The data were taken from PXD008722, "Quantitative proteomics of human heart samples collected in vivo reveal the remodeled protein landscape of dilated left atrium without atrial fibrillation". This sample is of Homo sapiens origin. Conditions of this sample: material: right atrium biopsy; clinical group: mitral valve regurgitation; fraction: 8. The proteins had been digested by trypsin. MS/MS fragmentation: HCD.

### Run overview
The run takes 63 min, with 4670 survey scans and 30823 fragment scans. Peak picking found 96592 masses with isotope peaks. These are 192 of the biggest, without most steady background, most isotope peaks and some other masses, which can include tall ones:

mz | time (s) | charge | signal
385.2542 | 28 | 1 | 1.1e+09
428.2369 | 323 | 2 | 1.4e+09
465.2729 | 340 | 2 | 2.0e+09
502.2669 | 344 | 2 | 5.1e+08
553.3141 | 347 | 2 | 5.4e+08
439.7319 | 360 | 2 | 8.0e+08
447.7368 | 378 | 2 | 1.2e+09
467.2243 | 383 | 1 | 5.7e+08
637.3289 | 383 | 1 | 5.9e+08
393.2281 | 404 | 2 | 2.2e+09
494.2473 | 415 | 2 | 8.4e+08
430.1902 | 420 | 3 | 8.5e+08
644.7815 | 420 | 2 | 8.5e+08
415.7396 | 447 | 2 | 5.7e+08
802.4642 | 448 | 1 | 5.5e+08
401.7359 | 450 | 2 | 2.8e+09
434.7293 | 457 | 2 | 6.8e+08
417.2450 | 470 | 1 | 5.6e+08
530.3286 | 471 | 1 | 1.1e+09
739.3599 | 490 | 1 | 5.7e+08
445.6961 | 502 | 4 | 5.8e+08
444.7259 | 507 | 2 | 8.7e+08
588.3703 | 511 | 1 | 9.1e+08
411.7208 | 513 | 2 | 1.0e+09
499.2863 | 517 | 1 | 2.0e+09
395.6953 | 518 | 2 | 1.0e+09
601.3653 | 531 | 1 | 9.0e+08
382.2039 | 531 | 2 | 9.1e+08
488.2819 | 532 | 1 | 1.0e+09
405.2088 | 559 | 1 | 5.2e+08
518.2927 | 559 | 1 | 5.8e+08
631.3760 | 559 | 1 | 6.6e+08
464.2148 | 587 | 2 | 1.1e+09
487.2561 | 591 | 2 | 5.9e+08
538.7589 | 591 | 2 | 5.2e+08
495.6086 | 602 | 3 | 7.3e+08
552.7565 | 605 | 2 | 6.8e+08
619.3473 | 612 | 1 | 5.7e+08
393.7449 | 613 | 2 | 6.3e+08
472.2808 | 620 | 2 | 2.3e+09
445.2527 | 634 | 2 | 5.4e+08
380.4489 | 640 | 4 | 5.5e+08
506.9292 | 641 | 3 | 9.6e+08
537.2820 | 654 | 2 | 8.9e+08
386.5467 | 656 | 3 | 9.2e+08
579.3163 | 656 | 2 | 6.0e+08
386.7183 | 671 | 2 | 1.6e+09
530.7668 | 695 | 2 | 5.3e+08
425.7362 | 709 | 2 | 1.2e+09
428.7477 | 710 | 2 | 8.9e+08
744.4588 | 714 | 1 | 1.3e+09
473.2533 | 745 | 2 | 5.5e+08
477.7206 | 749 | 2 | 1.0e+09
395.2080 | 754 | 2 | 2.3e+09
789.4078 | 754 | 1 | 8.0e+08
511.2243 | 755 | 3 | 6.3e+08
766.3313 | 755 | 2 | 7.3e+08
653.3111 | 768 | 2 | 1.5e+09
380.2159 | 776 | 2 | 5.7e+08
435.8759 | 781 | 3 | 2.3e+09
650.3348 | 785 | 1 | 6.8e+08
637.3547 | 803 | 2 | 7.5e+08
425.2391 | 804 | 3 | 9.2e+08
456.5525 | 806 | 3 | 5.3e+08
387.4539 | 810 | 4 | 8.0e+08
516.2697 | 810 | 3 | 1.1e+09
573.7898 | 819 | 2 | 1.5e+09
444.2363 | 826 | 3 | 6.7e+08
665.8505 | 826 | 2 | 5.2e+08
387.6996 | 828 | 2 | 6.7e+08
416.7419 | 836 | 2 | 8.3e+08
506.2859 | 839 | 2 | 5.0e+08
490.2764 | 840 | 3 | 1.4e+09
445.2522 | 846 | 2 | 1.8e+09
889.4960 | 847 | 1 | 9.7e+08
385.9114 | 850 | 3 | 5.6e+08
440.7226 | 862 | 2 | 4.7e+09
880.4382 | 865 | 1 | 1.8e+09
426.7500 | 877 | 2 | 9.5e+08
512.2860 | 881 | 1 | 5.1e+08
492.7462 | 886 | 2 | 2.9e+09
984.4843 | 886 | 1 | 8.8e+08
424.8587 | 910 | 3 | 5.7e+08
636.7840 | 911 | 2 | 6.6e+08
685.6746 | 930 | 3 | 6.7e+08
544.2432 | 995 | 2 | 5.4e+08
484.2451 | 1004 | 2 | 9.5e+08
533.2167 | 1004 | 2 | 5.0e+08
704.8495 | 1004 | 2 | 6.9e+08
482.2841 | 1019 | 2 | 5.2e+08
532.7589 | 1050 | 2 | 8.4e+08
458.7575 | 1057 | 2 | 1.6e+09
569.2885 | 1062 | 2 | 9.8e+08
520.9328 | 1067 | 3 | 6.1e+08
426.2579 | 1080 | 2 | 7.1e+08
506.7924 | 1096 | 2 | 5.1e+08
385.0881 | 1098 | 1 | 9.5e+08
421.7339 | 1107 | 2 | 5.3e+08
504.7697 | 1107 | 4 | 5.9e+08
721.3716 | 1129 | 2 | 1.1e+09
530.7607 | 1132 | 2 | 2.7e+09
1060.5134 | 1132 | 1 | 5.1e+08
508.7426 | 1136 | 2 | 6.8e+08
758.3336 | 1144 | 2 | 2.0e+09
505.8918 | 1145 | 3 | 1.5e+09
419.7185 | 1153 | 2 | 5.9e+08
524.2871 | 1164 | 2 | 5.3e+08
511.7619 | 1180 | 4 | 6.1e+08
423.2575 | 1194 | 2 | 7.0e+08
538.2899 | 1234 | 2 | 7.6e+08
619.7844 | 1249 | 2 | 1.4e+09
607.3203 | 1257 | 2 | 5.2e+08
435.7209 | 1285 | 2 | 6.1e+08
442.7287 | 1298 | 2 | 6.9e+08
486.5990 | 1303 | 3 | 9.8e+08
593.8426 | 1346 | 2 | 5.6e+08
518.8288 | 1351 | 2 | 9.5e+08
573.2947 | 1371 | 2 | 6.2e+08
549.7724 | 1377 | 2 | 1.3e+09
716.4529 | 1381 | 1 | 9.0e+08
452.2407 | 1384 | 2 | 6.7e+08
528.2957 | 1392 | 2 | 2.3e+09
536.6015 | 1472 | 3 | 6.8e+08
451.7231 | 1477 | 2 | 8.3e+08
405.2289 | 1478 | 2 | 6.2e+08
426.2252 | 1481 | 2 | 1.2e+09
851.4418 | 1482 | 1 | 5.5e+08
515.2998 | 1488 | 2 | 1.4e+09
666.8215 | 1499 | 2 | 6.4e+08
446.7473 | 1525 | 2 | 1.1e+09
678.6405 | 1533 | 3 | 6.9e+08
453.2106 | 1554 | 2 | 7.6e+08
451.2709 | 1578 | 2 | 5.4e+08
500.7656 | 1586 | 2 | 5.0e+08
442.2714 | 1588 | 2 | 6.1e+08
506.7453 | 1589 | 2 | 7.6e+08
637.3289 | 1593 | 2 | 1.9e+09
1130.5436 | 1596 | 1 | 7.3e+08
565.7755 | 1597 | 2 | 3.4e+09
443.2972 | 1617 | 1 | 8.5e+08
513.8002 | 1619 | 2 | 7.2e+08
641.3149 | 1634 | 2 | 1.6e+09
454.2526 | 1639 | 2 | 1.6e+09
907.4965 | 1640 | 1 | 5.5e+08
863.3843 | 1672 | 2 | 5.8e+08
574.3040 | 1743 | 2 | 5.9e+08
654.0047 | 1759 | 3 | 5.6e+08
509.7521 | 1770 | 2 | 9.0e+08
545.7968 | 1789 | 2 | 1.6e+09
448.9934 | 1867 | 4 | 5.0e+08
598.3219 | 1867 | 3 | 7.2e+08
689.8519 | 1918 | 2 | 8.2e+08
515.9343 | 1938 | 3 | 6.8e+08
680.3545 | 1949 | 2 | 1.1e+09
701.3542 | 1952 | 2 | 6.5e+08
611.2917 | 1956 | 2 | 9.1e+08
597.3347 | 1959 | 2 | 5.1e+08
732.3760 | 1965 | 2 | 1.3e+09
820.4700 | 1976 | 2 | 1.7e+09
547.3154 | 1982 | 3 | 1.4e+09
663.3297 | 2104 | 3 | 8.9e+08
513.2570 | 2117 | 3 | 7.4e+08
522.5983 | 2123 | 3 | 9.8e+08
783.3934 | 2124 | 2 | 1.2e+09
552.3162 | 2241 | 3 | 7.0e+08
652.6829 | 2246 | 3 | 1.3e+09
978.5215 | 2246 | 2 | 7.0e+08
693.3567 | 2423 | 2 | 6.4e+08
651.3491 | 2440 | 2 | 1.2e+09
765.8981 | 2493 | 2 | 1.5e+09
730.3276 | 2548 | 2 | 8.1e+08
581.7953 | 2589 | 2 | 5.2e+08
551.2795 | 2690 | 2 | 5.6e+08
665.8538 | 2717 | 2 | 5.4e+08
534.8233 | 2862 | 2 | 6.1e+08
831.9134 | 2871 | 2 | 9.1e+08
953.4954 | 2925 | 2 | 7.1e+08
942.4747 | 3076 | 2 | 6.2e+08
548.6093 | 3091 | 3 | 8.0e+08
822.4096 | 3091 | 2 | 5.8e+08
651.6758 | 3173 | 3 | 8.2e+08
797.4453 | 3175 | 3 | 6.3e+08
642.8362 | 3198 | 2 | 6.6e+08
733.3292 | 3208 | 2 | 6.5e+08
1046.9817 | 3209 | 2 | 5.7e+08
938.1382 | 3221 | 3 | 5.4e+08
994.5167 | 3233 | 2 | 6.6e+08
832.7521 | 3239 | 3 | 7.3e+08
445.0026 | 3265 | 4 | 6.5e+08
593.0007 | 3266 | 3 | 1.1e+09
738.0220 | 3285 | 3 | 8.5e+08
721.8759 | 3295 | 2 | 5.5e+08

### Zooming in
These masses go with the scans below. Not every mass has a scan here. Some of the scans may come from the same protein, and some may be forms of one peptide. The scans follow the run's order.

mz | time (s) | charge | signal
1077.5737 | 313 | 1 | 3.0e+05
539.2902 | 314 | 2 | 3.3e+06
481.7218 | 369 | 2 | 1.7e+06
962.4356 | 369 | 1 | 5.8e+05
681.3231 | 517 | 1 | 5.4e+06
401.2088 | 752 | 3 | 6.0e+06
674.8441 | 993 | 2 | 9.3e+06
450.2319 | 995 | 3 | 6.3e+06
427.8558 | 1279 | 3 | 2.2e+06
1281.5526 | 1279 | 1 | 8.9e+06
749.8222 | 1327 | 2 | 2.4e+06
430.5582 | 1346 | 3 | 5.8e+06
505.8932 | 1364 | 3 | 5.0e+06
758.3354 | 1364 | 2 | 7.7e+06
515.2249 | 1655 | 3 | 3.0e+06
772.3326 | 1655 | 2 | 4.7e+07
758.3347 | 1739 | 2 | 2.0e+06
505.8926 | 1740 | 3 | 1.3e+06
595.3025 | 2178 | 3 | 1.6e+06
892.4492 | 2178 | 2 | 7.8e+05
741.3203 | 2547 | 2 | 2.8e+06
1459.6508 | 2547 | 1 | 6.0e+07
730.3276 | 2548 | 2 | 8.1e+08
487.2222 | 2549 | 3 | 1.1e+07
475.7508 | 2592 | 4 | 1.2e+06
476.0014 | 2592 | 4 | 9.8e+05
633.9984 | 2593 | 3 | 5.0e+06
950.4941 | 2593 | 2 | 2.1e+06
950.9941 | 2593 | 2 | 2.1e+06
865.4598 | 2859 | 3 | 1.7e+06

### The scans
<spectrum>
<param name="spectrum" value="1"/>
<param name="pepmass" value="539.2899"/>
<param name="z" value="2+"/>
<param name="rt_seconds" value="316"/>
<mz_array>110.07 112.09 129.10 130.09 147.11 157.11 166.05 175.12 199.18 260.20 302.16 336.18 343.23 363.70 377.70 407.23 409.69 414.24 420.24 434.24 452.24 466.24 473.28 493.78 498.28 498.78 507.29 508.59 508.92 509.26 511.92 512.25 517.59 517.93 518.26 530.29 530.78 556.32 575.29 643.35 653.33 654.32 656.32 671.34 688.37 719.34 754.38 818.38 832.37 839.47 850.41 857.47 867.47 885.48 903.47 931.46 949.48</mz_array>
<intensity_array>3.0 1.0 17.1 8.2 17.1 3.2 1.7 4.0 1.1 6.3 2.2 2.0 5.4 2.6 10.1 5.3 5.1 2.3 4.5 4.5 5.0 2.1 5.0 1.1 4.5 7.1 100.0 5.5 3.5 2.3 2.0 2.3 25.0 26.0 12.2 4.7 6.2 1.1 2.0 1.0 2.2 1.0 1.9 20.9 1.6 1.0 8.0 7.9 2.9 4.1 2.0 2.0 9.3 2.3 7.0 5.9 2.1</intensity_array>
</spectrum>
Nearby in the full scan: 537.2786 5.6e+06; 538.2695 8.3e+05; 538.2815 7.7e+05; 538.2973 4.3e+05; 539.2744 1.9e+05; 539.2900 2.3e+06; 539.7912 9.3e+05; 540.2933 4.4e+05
Best candidate: RKEAADM(+15.99)LK
Estimated probability: 99%
Not ruled out: none
Peak labels:
m/z 112.09: Imm-R-NH3
m/z 129.10: y1-H2O+
m/z 130.09: y1-NH3+
m/z 147.11: y1+
m/z 260.20: y2+
m/z 336.18: b6++
m/z 343.23: y3-CH4SO+
m/z 407.23: y3+
m/z 409.69: b7++
m/z 414.24: b3+
m/z 466.24: b8++
m/z 507.29: precursor-CH4SO++
m/z 530.29: precursor-H2O++
m/z 530.78: precursor-NH3++
m/z 556.32: b5+
m/z 575.29: y5-H2O+
m/z 643.35: a6+
m/z 653.33: b6-H2O+
m/z 654.32: b6-NH3+
m/z 671.34: b6+
m/z 754.38: b7-CH4SO+
m/z 818.38: b7+
m/z 857.47: y8-CH4SO+
m/z 867.47: b8-CH4SO+
m/z 903.47: y8-H2O+
m/z 931.46: b8+

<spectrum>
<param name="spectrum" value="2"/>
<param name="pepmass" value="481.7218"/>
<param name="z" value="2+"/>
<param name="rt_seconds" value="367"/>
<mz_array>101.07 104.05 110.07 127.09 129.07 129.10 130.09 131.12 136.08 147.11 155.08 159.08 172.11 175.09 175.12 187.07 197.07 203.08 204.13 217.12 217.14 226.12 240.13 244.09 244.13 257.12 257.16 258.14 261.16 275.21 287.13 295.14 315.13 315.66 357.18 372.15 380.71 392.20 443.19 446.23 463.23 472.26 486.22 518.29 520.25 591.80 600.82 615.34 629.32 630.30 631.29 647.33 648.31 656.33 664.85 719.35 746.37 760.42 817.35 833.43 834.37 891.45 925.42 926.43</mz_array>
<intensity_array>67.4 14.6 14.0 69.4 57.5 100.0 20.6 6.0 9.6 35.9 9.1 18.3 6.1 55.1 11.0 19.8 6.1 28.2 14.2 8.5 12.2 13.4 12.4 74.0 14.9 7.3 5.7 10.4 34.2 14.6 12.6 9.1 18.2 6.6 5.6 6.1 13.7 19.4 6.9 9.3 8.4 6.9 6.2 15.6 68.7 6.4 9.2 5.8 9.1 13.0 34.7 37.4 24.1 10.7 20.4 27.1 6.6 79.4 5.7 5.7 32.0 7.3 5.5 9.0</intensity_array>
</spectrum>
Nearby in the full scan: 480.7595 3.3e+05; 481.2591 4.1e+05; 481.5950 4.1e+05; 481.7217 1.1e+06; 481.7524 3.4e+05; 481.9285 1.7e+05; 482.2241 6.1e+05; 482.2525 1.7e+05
Best candidate: GADAQGAMNK
Estimated probability: 99%
Not ruled out: none
Peak labels:
m/z 101.07: a2+
m/z 104.05: Imm-M
m/z 129.07: b2+
m/z 129.10: y1-H2O+
m/z 130.09: y1-NH3+
m/z 147.11: y1+
m/z 159.08: internal AD-CO
m/z 175.09: internal AM-CO
m/z 187.07: internal AD
m/z 203.08: internal AM
m/z 244.09: b3+
m/z 244.13: y2-NH3+
m/z 257.12: internal AQG
m/z 261.16: y2+
m/z 287.13: a4+
m/z 315.13: b4+
m/z 372.15: internal DAQG
m/z 392.20: y3+
m/z 443.19: b5+
m/z 463.23: y4+
m/z 520.25: y5+
m/z 631.29: y6-NH3+
m/z 648.31: y6+
m/z 719.35: y7+
m/z 817.35: y8-NH3+
m/z 834.37: y8+

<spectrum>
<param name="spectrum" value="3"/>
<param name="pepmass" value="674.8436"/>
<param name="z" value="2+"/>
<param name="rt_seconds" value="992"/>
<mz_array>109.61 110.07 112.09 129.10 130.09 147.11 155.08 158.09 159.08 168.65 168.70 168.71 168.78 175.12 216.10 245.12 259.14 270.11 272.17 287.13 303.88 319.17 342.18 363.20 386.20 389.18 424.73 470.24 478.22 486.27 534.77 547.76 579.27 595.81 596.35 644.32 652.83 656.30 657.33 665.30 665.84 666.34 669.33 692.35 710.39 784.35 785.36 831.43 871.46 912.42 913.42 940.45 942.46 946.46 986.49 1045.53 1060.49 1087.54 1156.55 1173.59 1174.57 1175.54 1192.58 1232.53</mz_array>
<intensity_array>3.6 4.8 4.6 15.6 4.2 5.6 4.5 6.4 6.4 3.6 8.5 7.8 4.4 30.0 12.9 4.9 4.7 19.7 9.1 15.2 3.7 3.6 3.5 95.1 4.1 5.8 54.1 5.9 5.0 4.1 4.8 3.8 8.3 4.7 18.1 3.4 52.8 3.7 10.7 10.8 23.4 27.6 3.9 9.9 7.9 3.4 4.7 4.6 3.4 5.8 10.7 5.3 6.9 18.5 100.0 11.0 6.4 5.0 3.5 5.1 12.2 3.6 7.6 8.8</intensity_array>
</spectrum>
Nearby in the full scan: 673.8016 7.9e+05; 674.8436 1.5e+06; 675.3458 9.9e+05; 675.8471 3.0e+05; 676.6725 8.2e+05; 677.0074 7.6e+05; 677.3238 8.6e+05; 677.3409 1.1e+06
Best candidate: TGGAVDRLTDTSR
Estimated probability: 99%
Not ruled out: none
Peak labels:
m/z 112.09: Imm-R-NH3
m/z 158.09: y1-NH3+
m/z 159.08: b2+
m/z 175.12: y1+
m/z 216.10: b3+
m/z 245.12: y2-NH3+
m/z 259.14: a4+
m/z 287.13: b4+
m/z 363.20: y3+
m/z 386.20: b5+
m/z 424.73: y7++
m/z 478.22: y4+
m/z 486.27: internal DRLT
m/z 579.27: y5+
m/z 595.81: y11++
m/z 657.33: b7+
m/z 665.84: precursor-H2O++
m/z 666.34: precursor-NH3++
m/z 692.35: y6+
m/z 831.43: y7-NH3+
m/z 871.46: b9+
m/z 946.46: y8-NH3+
m/z 986.49: b10+
m/z 1045.53: y9-NH3+
m/z 1087.54: b11+
m/z 1156.55: b12-H2O+
m/z 1173.59: y11-NH3+
m/z 1174.57: b12+

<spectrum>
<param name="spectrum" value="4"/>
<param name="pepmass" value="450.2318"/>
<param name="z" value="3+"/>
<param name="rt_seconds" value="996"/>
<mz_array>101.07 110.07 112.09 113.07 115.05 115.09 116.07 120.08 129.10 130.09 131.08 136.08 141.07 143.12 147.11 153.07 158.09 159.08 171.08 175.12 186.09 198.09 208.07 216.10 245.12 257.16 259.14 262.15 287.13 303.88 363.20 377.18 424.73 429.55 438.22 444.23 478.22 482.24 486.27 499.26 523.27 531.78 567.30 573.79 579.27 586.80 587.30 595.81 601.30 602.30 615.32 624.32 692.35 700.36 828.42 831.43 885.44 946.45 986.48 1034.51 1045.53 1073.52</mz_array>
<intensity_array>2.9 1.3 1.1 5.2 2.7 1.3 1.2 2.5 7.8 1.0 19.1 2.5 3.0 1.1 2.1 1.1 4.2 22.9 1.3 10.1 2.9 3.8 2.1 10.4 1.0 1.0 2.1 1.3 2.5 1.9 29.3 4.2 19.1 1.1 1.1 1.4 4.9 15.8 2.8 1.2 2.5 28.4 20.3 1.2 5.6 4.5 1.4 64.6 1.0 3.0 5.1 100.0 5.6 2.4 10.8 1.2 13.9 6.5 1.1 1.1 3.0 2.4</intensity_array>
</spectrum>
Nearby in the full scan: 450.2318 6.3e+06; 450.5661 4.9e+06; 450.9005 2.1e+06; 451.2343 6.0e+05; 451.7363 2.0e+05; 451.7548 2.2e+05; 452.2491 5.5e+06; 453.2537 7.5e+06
The same neutral mass as scan 3, at another charge and at about the same time. Shared peaks include that scan's b10+, y1+, y3+, y4+, y5+, y6+, y7++ and y11++.
Best candidate: TGGAVDRLTDTSR
Estimated probability: 99%
Not ruled out: none
Peak labels:
m/z 112.09: Imm-R-NH3
m/z 115.05: internal GG
m/z 131.08: a2+
m/z 141.07: b2-H2O+
m/z 158.09: y1-NH3+
m/z 159.08: b2+
m/z 175.12: y1+
m/z 186.09: internal GGA
m/z 198.09: b3-H2O+
m/z 216.10: b3+
m/z 245.12: y2-NH3+
m/z 259.14: a4+
m/z 262.15: y2+
m/z 287.13: b4+
m/z 363.20: y3+
m/z 424.73: y7++
m/z 444.23: precursor-H2O+++
m/z 478.22: y4+
m/z 482.24: y8++
m/z 486.27: internal DRLT
m/z 531.78: y9++
m/z 567.30: y10++
m/z 579.27: y5+
m/z 586.80: y11-H2O++
m/z 587.30: y11-NH3++
m/z 595.81: y11++
m/z 615.32: y12-H2O++
m/z 624.32: y12++
m/z 692.35: y6+
m/z 831.43: y7-NH3+
m/z 946.45: y8-NH3+
m/z 986.48: b10+
m/z 1045.53: y9-NH3+

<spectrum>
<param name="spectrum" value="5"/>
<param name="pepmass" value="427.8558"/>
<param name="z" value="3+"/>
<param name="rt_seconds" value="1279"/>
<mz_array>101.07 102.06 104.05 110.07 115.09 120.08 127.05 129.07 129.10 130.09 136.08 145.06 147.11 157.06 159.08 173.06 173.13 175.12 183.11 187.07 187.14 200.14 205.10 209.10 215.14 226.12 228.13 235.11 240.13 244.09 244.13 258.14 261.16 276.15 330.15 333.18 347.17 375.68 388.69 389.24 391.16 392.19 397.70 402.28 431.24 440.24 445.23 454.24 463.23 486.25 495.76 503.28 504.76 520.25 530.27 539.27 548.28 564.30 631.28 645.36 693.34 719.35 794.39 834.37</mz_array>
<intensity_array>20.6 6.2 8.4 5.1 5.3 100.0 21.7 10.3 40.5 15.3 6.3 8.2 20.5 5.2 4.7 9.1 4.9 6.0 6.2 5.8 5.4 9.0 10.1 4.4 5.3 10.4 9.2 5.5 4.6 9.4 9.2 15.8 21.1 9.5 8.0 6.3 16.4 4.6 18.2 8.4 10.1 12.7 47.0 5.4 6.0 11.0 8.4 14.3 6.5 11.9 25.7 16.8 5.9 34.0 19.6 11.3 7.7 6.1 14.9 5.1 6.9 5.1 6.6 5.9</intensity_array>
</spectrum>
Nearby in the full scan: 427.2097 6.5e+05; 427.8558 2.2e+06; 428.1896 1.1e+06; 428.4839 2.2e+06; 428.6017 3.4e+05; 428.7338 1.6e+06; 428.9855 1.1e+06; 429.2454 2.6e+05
Against scan 2, this peptide measures about 319.12 Da heavier. Recurring here: that scan's y1+, y2+, y3+, y4+, y5+, y7+ and y8+.
Best candidate: GDFGADAQGAMNK
Estimated probability: 99%
Not ruled out: none
Peak labels:
m/z 101.07: Imm-Q
m/z 104.05: Imm-M
m/z 120.08: Imm-F
m/z 129.10: y1-H2O+
m/z 130.09: y1-NH3+
m/z 145.06: a2+
m/z 147.11: y1+
m/z 173.06: b2+
m/z 244.09: internal GAD
m/z 244.13: y2-NH3+
m/z 261.16: y2+
m/z 391.16: internal DFGA
m/z 392.19: y3+
m/z 463.23: y4+
m/z 520.25: y5+
m/z 631.28: y6-NH3+
m/z 719.35: y7+
m/z 834.37: y8+

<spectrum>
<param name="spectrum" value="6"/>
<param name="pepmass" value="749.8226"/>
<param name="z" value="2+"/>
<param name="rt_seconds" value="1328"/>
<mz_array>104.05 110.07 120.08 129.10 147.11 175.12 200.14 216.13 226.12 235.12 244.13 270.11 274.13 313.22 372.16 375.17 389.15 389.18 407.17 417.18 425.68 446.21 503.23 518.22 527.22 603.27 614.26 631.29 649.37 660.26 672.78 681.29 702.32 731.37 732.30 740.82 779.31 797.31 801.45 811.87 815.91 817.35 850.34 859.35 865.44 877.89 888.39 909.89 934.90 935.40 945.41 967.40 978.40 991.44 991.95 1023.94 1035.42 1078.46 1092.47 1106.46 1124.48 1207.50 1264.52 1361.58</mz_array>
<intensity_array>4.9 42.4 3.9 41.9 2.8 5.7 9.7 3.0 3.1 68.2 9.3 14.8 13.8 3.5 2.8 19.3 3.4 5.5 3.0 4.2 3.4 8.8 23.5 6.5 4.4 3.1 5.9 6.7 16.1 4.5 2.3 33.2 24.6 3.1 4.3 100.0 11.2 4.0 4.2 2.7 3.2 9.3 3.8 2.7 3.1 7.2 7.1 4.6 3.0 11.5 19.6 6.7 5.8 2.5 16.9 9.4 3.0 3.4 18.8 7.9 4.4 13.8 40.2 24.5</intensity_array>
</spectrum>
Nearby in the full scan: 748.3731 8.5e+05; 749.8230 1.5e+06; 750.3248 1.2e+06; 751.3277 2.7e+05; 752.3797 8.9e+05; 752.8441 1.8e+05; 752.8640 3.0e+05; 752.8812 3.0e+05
Best candidate: HPGDFGADAQGAMN(-17.03)K
Estimated probability: 75%
Not ruled out: none
Peak labels:
m/z 104.05: Imm-M
m/z 110.07: Imm-H
m/z 120.08: Imm-F
m/z 129.10: y1-H2O+
m/z 147.11: y1+
m/z 226.12: y2-H2O+
m/z 235.12: b2+
m/z 244.13: y2+
m/z 270.11: internal PGD
m/z 274.13: b3-H2O+
m/z 375.17: y3+
m/z 389.15: b4-H2O+
m/z 407.17: b4+
m/z 417.18: internal PGDF
m/z 425.68: b9-H2O++
m/z 446.21: y4+
m/z 503.23: y5+
m/z 518.22: b11-H2O++
m/z 527.22: b11++
m/z 614.26: y6-NH3+
m/z 631.29: y6+
m/z 672.78: y14-NH3++
m/z 681.29: y14++
m/z 702.32: y7+
m/z 740.82: precursor-H2O++
m/z 779.31: b8-H2O+
m/z 797.31: b8+
m/z 817.35: y8+
m/z 850.34: b9-H2O+
m/z 888.39: y9+
m/z 945.41: y10+
m/z 978.40: b10-H2O+
m/z 1035.42: b11-H2O+
m/z 1092.47: y11+
m/z 1106.46: b12-H2O+
m/z 1124.48: b12+
m/z 1207.50: y12+
m/z 1264.52: y13+
m/z 1361.58: y14+

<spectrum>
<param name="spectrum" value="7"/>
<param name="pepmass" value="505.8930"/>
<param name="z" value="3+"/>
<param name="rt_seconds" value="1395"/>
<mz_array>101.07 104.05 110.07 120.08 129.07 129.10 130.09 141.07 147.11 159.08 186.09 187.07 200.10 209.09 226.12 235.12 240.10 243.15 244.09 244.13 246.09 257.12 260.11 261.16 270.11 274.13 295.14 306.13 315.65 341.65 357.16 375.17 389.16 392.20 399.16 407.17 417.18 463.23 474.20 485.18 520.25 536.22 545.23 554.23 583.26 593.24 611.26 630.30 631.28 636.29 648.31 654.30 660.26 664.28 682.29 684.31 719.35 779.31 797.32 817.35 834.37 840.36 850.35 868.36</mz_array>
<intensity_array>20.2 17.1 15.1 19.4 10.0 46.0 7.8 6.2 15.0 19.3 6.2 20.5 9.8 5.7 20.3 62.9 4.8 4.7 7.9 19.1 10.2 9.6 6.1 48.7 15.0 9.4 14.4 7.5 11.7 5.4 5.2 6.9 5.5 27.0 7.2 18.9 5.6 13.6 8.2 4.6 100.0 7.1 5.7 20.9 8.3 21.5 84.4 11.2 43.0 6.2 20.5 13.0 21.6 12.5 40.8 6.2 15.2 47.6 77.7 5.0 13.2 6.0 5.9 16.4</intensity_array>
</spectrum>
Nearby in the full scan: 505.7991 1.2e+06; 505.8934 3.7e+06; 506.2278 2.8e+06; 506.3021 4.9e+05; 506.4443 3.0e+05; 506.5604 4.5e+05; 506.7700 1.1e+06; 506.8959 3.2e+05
Against scan 5, the neutral mass is about 234.11 Da heavier. The peaks in common include that scan's y1+, y2+, y3+, y4+, y5+, y7+ and y8+. Moved by the same mass: that scan's b2+ to 407.17 (b4+ here).
Best candidate: HPGDFGADAQGAMNK
Estimated probability: 99%
Not ruled out: none
Peak labels:
m/z 101.07: Imm-Q
m/z 104.05: Imm-M
m/z 110.07: Imm-H
m/z 120.08: Imm-F
m/z 129.07: internal GA
m/z 129.10: y1-H2O+
m/z 130.09: y1-NH3+
m/z 147.11: y1+
m/z 159.08: internal AD-CO
m/z 186.09: internal QG
m/z 187.07: internal AD
m/z 200.10: internal AQ
m/z 235.12: b2+
m/z 243.15: y2-H2O+
m/z 244.09: internal GAD
m/z 244.13: y2-NH3+
m/z 246.09: internal MN
m/z 257.12: internal AQG
m/z 260.11: internal GAM
m/z 261.16: y2+
m/z 270.11: internal PGD
m/z 274.13: b3-H2O+
m/z 306.13: b6++
m/z 341.65: b7++
m/z 375.17: y3-NH3+
m/z 389.16: b4-H2O+
m/z 392.20: y3+
m/z 399.16: b8++
m/z 407.17: b4+
m/z 417.18: internal PGDF
m/z 463.23: y4+
m/z 474.20: internal PGDFG
m/z 520.25: y5+
m/z 536.22: b5-H2O+
m/z 545.23: internal PGDFGA
m/z 554.23: b5+
m/z 583.26: a6+
m/z 593.24: b6-H2O+
m/z 611.26: b6+
m/z 631.28: y6-NH3+
m/z 648.31: y6+
m/z 654.30: a7+
m/z 664.28: b7-H2O+
m/z 682.29: b7+
m/z 719.35: y7+
m/z 779.31: b8-H2O+
m/z 797.32: b8+
m/z 817.35: y8-NH3+
m/z 834.37: y8+
m/z 840.36: a9+
m/z 850.35: b9-H2O+
m/z 868.36: b9+

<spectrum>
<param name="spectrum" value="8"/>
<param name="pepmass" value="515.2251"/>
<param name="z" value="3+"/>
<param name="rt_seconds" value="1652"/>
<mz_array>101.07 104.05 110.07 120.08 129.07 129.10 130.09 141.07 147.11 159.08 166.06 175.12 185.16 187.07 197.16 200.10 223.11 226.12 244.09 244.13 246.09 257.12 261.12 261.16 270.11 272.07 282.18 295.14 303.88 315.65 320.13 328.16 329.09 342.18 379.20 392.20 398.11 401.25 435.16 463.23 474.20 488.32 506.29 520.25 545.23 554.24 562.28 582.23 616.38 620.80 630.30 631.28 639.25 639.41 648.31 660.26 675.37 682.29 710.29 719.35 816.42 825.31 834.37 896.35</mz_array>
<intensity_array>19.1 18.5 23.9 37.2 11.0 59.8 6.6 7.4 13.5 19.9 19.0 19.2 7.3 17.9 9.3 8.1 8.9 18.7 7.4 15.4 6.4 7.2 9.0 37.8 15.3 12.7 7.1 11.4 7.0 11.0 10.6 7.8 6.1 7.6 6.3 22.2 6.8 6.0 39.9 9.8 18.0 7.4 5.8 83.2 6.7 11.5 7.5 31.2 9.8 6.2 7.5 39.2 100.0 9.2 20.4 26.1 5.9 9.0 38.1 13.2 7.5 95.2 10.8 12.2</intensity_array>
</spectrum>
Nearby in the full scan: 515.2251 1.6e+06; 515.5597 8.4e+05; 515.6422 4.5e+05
Against scan 7, the neutral mass is about 28.00 Da heavier. Recurring here: that scan's y1+, y2+, y3+, y4+, y5+, y6+, y7+ and y8+. Shifted by that mass: scan 7's b4+ to 435.16, b5+ to 582.23, b6+ to 639.25, b7+ to 710.29, b8+ to 825.31.
Best candidate: (+27.99)-HPGDFGADAQGAMNK
Estimated probability: 90%
Not ruled out: none
Peak labels:
m/z 101.07: Imm-Q
m/z 104.05: Imm-M
m/z 110.07: Imm-H
m/z 120.08: Imm-F
m/z 129.07: internal GA
m/z 129.10: y1-H2O+
m/z 130.09: y1-NH3+
m/z 147.11: y1+
m/z 159.08: internal AD-CO
m/z 166.06: b1+
m/z 187.07: internal AD
m/z 200.10: internal AQ
m/z 244.09: internal GAD
m/z 244.13: y2-NH3+
m/z 246.09: internal MN
m/z 257.12: internal AQG
m/z 261.16: y2+
m/z 270.11: internal PGD
m/z 320.13: b3+
m/z 392.20: y3+
m/z 435.16: b4+
m/z 463.23: y4+
m/z 474.20: internal PGDFG
m/z 520.25: y5+
m/z 545.23: internal PGDFGA
m/z 554.24: a5+
m/z 582.23: b5+
m/z 631.28: y6-NH3+
m/z 639.25: b6+
m/z 648.31: y6+
m/z 682.29: a7+
m/z 710.29: b7+
m/z 719.35: y7+
m/z 825.31: b8+
m/z 834.37: y8+
m/z 896.35: b9+

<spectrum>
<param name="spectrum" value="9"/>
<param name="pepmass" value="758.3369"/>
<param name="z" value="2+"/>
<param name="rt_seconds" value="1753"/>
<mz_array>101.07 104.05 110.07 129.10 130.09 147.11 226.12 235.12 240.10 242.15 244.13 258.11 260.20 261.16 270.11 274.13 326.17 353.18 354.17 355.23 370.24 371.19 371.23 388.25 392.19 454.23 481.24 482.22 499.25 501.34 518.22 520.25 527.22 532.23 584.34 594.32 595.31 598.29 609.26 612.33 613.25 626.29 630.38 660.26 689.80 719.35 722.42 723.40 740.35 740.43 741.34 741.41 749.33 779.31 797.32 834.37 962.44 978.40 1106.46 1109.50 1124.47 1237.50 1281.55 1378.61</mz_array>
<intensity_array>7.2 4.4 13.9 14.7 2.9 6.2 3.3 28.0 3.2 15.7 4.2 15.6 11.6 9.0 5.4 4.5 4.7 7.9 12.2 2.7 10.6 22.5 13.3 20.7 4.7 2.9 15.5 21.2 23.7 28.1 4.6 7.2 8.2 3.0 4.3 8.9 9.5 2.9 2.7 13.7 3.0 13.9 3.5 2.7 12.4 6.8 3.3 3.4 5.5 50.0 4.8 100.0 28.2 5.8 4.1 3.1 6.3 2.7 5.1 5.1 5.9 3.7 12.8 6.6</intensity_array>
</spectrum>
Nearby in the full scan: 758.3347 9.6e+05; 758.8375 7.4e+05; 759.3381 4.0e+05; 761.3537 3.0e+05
Same neutral mass as scan 7, at another charge, but 6 min later. Shared peaks include that scan's b2+, b8+, y1+, y2+, y3+, y5+, y7+ and y8+.
Best candidate: HPGDFGADAQGAMNK
Estimated probability: 99%
Not ruled out: none
Peak labels:
m/z 101.07: Imm-Q
m/z 104.05: Imm-M
m/z 110.07: Imm-H
m/z 129.10: y1-H2O+
m/z 130.09: y1-NH3+
m/z 147.11: y1+
m/z 235.12: b2+
m/z 244.13: y2-NH3+
m/z 258.11: internal ADA
m/z 261.16: y2+
m/z 270.11: internal PGD
m/z 274.13: b3-H2O+
m/z 392.19: y3+
m/z 518.22: b11-H2O++
m/z 520.25: y5+
m/z 527.22: b11++
m/z 689.80: y14++
m/z 719.35: y7+
m/z 749.33: precursor-H2O++
m/z 779.31: b8-H2O+
m/z 797.32: b8+
m/z 834.37: y8+
m/z 962.44: y10+
m/z 978.40: b10-H2O+
m/z 1106.46: b12-H2O+
m/z 1109.50: y11+
m/z 1124.47: b12+
m/z 1237.50: b13-H2O+
m/z 1281.55: y13+
m/z 1378.61: y14+

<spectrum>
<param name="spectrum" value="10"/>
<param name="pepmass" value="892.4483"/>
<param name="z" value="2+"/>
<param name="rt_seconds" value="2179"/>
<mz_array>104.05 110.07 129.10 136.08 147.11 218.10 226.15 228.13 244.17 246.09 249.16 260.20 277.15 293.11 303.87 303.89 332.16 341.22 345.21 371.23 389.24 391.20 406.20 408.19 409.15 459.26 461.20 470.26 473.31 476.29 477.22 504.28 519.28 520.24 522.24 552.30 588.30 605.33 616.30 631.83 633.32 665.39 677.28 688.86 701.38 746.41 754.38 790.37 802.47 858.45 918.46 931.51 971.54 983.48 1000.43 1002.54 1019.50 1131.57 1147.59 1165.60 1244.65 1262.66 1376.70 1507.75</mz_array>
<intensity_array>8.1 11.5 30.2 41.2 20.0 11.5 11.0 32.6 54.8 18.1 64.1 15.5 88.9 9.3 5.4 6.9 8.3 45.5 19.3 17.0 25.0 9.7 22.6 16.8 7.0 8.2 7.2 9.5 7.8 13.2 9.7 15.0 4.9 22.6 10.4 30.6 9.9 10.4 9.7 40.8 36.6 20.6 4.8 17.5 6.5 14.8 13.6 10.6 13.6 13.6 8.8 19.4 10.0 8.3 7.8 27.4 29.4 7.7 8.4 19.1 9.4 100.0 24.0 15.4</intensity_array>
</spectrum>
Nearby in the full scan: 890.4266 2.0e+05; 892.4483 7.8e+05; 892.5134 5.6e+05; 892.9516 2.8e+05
Best candidate: LYMNPYAESELKTPK
Estimated probability: 99%
Not ruled out: none
Peak labels:
m/z 104.05: Imm-M
m/z 129.10: y1-H2O+
m/z 136.08: Imm-Y
m/z 147.11: y1+
m/z 218.10: internal MN-CO
m/z 226.15: y2-H2O+
m/z 244.17: y2+
m/z 246.09: internal MN
m/z 249.16: a2+
m/z 277.15: b2+
m/z 332.16: internal PYA
m/z 345.21: y3+
m/z 371.23: internal ELK
m/z 408.19: b3+
m/z 409.15: internal YMN
m/z 461.20: internal PYAE
m/z 473.31: y4+
m/z 522.24: b4+
m/z 631.83: y11++
m/z 677.28: internal PYAESE
m/z 688.86: y12++
m/z 754.38: y13++
m/z 802.47: y7+
m/z 931.51: y8+
m/z 1002.54: y9+
m/z 1147.59: y10-H2O+
m/z 1165.60: y10+
m/z 1244.65: y11-H2O+
m/z 1262.66: y11+
m/z 1376.70: y12+
m/z 1507.75: y13+

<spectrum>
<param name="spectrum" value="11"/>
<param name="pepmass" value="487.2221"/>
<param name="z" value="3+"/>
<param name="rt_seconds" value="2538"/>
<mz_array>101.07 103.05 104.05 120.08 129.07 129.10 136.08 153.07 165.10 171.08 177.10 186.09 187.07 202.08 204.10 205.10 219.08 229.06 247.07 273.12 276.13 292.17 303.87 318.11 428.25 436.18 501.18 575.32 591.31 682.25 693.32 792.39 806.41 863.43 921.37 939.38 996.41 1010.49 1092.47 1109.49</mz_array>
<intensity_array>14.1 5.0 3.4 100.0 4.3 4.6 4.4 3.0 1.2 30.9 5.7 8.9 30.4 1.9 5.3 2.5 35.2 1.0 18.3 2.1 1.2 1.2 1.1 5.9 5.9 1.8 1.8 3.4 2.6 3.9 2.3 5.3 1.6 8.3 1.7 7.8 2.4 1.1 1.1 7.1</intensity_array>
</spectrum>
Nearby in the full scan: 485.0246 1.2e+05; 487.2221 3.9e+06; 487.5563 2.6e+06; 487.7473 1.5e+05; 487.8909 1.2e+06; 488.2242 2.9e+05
Best candidate: DMASNYKELGFQG
Estimated probability: 99%
Not ruled out: none
Peak labels:
m/z 101.07: Imm-Q
m/z 104.05: Imm-M
m/z 120.08: Imm-F
m/z 136.08: Imm-Y
m/z 177.10: internal GF-CO
m/z 186.09: y2-H2O+
m/z 187.07: y2-NH3+
m/z 202.08: internal SN
m/z 204.10: y2+
m/z 205.10: internal GF
m/z 219.08: a2+
m/z 229.06: b2-H2O+
m/z 247.07: b2+
m/z 273.12: internal ASN
m/z 276.13: internal FQ
m/z 292.17: internal YK
m/z 318.11: b3+
m/z 428.25: internal KELG
m/z 436.18: internal ASNY
m/z 501.18: b5-H2O+
m/z 682.25: b6+
m/z 921.37: b8-H2O+
m/z 939.38: b8+
m/z 1092.47: b10-NH3+
m/z 1109.49: b10+

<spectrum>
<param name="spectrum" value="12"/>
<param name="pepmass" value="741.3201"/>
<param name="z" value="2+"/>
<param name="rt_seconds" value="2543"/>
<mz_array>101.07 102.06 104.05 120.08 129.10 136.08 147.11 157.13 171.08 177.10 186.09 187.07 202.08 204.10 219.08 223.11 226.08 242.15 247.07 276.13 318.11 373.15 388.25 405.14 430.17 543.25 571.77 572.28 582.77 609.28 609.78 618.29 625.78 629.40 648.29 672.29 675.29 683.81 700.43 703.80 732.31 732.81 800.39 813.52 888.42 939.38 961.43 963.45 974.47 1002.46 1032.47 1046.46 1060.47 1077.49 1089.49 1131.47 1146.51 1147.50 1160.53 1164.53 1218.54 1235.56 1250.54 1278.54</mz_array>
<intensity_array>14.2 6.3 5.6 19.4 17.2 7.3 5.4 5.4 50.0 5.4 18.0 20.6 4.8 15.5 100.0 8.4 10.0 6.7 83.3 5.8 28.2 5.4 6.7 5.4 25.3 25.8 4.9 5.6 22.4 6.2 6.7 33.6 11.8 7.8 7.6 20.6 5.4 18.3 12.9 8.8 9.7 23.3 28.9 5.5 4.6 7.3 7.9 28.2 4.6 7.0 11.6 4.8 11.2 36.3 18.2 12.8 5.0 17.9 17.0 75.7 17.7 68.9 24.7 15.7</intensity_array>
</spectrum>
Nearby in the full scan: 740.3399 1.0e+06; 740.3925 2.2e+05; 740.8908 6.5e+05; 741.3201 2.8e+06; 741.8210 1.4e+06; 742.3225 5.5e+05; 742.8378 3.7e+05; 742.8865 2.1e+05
Best candidate: no confident match

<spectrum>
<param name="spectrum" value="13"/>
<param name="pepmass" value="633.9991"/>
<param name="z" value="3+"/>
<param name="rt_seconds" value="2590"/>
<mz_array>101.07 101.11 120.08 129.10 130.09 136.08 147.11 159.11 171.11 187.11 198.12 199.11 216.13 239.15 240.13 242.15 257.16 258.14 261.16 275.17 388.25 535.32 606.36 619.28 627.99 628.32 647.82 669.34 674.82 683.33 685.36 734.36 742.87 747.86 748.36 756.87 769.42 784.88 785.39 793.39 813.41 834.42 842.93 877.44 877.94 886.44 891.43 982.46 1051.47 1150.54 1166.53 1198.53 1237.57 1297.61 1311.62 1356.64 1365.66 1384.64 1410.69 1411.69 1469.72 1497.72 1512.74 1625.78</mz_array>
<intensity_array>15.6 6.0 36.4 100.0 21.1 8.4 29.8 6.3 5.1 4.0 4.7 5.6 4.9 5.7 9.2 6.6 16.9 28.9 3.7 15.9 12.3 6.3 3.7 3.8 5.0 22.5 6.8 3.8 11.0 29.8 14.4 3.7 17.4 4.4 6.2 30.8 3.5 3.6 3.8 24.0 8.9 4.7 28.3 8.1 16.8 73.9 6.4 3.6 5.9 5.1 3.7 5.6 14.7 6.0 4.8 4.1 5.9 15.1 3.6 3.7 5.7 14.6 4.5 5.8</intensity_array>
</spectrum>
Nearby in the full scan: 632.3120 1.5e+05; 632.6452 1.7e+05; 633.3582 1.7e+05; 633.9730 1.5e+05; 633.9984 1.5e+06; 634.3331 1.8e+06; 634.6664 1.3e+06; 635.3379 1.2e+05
Best candidate: KSVTDSIRDEYAFLQK
Estimated probability: 99%
Not ruled out: none
Peak labels:
m/z 101.07: Imm-Q
m/z 101.11: a1+
m/z 120.08: Imm-F
m/z 129.10: y1-H2O+
m/z 130.09: y1-NH3+
m/z 136.08: Imm-Y
m/z 147.11: y1+
m/z 159.11: internal SV-CO
m/z 187.11: internal SV
m/z 198.12: b2-H2O+
m/z 199.11: b2-NH3+
m/z 216.13: b2+
m/z 242.15: internal LQ
m/z 257.16: y2-H2O+
m/z 258.14: y2-NH3+
m/z 261.16: internal FL
m/z 275.17: y2+
m/z 388.25: y3+
m/z 535.32: y4+
m/z 606.36: y5+
m/z 627.99: precursor-H2O+++
m/z 628.32: precursor-NH3+++
m/z 647.82: b11++
m/z 674.82: b12-NH3++
m/z 683.33: b12++
m/z 685.36: y11++
m/z 734.36: y12-NH3++
m/z 742.87: y12++
m/z 747.86: b13-H2O++
m/z 748.36: b13-NH3++
m/z 756.87: b13++
m/z 769.42: y6+
m/z 784.88: y13-NH3++
m/z 785.39: y13-NH3++ iso1
m/z 793.39: y13++
m/z 813.41: b14++
m/z 834.42: y14-NH3++
m/z 842.93: y14++
m/z 877.44: b15++
m/z 877.94: y15-NH3++
m/z 886.44: y15++
m/z 1365.66: b12+
m/z 1512.74: b13+

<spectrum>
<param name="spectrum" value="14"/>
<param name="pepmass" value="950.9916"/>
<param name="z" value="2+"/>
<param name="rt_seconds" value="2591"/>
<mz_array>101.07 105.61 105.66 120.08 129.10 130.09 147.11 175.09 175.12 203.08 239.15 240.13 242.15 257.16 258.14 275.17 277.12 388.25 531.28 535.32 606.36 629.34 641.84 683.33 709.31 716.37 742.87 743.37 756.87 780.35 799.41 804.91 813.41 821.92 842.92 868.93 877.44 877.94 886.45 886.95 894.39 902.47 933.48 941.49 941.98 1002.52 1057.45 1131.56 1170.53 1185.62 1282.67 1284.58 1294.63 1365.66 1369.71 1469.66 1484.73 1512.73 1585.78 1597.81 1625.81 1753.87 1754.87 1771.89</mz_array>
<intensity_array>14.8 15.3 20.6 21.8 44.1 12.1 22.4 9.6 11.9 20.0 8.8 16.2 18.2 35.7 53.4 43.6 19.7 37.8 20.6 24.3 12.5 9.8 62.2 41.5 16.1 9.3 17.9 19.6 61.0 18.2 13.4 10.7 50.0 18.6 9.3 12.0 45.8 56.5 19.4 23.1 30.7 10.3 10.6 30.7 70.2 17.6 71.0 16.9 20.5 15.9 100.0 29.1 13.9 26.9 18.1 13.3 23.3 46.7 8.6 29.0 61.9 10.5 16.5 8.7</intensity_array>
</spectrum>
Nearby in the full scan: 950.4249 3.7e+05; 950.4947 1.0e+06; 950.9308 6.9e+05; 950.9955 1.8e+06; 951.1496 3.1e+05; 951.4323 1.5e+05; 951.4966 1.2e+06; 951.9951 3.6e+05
Best candidate: KSVTDSIRDEYAFLQK at M+1
Estimated probability: 99%
Not ruled out: none
Peak labels:
m/z 101.07: Imm-Q
m/z 120.08: Imm-F
m/z 129.10: y1-H2O+
m/z 130.09: y1-NH3+
m/z 147.11: y1+
m/z 242.15: internal LQ
m/z 257.16: y2-H2O+
m/z 258.14: y2-NH3+
m/z 275.17: y2+
m/z 388.25: y3+
m/z 531.28: b5+
m/z 535.32: y4+
m/z 606.36: y5+
m/z 641.84: y10++
m/z 683.33: b12++
m/z 742.87: y12++
m/z 743.37: y12++ iso1
m/z 756.87: b13++
m/z 813.41: b14++
m/z 842.92: y14++
m/z 868.93: b15-NH3++
m/z 877.44: b15++
m/z 877.94: y15-NH3++
m/z 886.45: y15++
m/z 886.95: y15++ iso1
m/z 941.49: precursor-H2O++
m/z 941.98: precursor-NH3++
m/z 1002.52: b9+
m/z 1131.56: b10+
m/z 1282.67: y10+
m/z 1294.63: b11+
m/z 1365.66: b12+
m/z 1369.71: y11+
m/z 1484.73: y12+
m/z 1512.73: b13+
m/z 1585.78: y13+
m/z 1597.81: a14+
m/z 1625.81: b14+
m/z 1753.87: b15+
m/z 1754.87: b15+ iso1
m/z 1771.89: y15+

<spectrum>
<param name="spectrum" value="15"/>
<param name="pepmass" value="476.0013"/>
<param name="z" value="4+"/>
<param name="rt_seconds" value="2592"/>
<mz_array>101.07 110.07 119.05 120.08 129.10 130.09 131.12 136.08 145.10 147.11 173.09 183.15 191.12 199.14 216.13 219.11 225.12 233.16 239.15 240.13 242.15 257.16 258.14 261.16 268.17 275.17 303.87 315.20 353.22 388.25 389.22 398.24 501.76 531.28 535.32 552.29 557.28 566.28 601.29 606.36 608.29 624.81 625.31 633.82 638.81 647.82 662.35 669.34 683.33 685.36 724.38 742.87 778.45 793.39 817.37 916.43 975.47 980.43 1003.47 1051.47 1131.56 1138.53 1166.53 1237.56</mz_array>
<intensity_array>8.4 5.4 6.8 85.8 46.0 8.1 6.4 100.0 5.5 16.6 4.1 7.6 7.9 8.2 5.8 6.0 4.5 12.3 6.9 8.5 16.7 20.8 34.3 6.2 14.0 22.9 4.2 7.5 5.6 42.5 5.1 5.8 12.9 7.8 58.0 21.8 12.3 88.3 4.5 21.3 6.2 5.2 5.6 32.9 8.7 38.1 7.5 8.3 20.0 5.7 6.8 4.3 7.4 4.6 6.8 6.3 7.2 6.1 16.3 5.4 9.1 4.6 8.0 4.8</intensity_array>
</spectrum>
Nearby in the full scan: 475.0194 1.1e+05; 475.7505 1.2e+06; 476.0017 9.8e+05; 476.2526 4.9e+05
Best candidate: KSVTDSIRDEYAFLQK at M+1
Estimated probability: 99%
Not ruled out: none
Peak labels:
m/z 101.07: Imm-Q
m/z 120.08: Imm-F
m/z 129.10: y1-H2O+
m/z 130.09: y1-NH3+
m/z 136.08: Imm-Y
m/z 147.11: y1+
m/z 191.12: internal AF-CO
m/z 216.13: b2+
m/z 219.11: internal AF
m/z 233.16: internal FL-CO
m/z 242.15: internal LQ
m/z 257.16: y2-H2O+
m/z 258.14: y2-NH3+
m/z 261.16: internal FL
m/z 268.17: y4++
m/z 275.17: y2+
m/z 315.20: b3+
m/z 388.25: y3+
m/z 389.22: internal FLQ
m/z 398.24: b4-H2O+
m/z 501.76: b9++
m/z 531.28: b5+
m/z 535.32: y4+
m/z 557.28: b10-H2O++
m/z 566.28: b10++
m/z 606.36: y5+
m/z 638.81: b11-H2O++
m/z 647.82: b11++
m/z 683.33: b12++
m/z 685.36: y11++
m/z 742.87: y12++
m/z 793.39: y13++
m/z 1131.56: b10+

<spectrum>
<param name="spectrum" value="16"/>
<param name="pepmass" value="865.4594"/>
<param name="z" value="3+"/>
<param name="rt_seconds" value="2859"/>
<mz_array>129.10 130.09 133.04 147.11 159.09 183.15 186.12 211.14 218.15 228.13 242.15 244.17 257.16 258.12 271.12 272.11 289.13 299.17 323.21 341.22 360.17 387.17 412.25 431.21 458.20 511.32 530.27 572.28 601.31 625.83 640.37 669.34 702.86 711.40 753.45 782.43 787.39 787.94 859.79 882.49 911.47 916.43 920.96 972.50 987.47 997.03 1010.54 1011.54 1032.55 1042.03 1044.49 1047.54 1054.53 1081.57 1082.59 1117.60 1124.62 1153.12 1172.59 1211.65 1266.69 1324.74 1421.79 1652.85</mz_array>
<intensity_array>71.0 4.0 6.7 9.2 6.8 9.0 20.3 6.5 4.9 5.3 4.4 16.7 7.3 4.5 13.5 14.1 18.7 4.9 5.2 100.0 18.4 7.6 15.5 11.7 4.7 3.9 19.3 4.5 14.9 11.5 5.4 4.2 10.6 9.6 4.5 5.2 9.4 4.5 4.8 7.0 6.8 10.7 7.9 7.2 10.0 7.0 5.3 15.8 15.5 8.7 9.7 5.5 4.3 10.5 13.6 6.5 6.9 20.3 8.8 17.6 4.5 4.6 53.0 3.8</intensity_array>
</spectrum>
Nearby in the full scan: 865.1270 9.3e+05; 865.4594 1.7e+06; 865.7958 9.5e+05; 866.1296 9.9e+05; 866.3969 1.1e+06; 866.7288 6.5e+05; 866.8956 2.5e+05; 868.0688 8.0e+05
Best candidate: C(+57.02)KAAVAWEAGKPLSIEEIEVAPPK at M+1
Estimated probability: 99%
Not ruled out: none
Peak labels:
m/z 129.10: y1-H2O+
m/z 130.09: y1-NH3+
m/z 133.04: a1+
m/z 147.11: y1+
m/z 159.09: Imm-W
m/z 183.15: internal PL-CO
m/z 186.12: internal GK
m/z 211.14: internal PL
m/z 242.15: internal AAV
m/z 244.17: y2+
m/z 257.16: internal AGK
m/z 258.12: internal AW
m/z 271.12: b2-H2O+
m/z 272.11: b2-NH3+
m/z 289.13: b2+
m/z 323.21: y3-H2O+
m/z 341.22: y3+
m/z 360.17: b3+
m/z 387.17: internal AWE
m/z 412.25: y4+
m/z 431.21: b4+
m/z 458.20: internal AWEA
m/z 511.32: y5+
m/z 530.27: b5+
m/z 601.31: b6+
m/z 640.37: y6+
m/z 669.34: internal PLSIEE
m/z 711.40: y13++
m/z 753.45: y7+
m/z 787.39: b7+
m/z 882.49: y8+
m/z 916.43: b8+
m/z 920.96: b17++
m/z 987.47: b9+
m/z 997.03: y18++
m/z 1011.54: y9+
m/z 1032.55: y19++
m/z 1042.03: b19++
m/z 1044.49: b10+
m/z 1117.60: y21++
m/z 1124.62: y10+
m/z 1153.12: y22++
m/z 1172.59: b11+
m/z 1211.65: y11+
m/z 1324.74: y12+
m/z 1421.79: y13+

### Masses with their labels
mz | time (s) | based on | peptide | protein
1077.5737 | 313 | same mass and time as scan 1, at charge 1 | RKEAADM(+15.99)LK | DNM1L
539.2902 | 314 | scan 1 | RKEAADM(+15.99)LK | DNM1L
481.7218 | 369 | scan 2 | GADAQGAMNK | MB
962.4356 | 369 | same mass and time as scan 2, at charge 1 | GADAQGAMNK | MB
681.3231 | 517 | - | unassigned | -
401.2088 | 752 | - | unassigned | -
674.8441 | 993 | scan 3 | TGGAVDRLTDTSR | TPPP3
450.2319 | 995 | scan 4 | TGGAVDRLTDTSR | TPPP3
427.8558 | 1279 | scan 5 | GDFGADAQGAMNK | MB
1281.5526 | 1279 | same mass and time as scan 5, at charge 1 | GDFGADAQGAMNK | MB
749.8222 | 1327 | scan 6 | HPGDFGADAQGAMN(-17.03)K (uncertain) | MB, if the peptide is right
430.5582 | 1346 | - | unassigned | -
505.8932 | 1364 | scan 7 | HPGDFGADAQGAMNK | MB
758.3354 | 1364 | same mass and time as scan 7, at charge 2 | HPGDFGADAQGAMNK | MB
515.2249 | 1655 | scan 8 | (+27.99)-HPGDFGADAQGAMNK | MB
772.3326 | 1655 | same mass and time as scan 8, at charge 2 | (+27.99)-HPGDFGADAQGAMNK | MB
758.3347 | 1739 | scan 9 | HPGDFGADAQGAMNK | MB
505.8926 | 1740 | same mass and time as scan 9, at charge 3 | HPGDFGADAQGAMNK | MB
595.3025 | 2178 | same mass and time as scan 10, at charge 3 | LYMNPYAESELKTPK | VPS13C
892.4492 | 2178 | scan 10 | LYMNPYAESELKTPK | VPS13C
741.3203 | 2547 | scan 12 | unassigned | -
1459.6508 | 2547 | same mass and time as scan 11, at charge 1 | DMASNYKELGFQG | MB
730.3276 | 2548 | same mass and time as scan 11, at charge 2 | DMASNYKELGFQG | MB
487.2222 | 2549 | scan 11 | DMASNYKELGFQG | MB
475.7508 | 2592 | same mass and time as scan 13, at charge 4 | KSVTDSIRDEYAFLQK | DNM1L
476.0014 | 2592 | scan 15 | KSVTDSIRDEYAFLQK at M+1 | DNM1L
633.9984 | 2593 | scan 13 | KSVTDSIRDEYAFLQK | DNM1L
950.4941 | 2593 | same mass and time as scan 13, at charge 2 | KSVTDSIRDEYAFLQK | DNM1L
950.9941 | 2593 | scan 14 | KSVTDSIRDEYAFLQK at M+1 | DNM1L
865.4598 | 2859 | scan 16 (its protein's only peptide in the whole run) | C(+57.02)KAAVAWEAGKPLSIEEIEVAPPK at M+1 | ADH5 (rests on one peptide)

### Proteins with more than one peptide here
- Scans 1, 13, 14 and 15: 2 peptides of Dynamin-1-like protein (DNM1L, O00429). These scans cover residues 256-271 and 710-718 of its 736 residues.
- Scans 2, 5, 7, 8, 9 and 11: 4 peptides of Myoglobin (MB, P02144). These scans cover residues 120-134 and 142-154 of its 154 residues. Scan 6 may belong here too.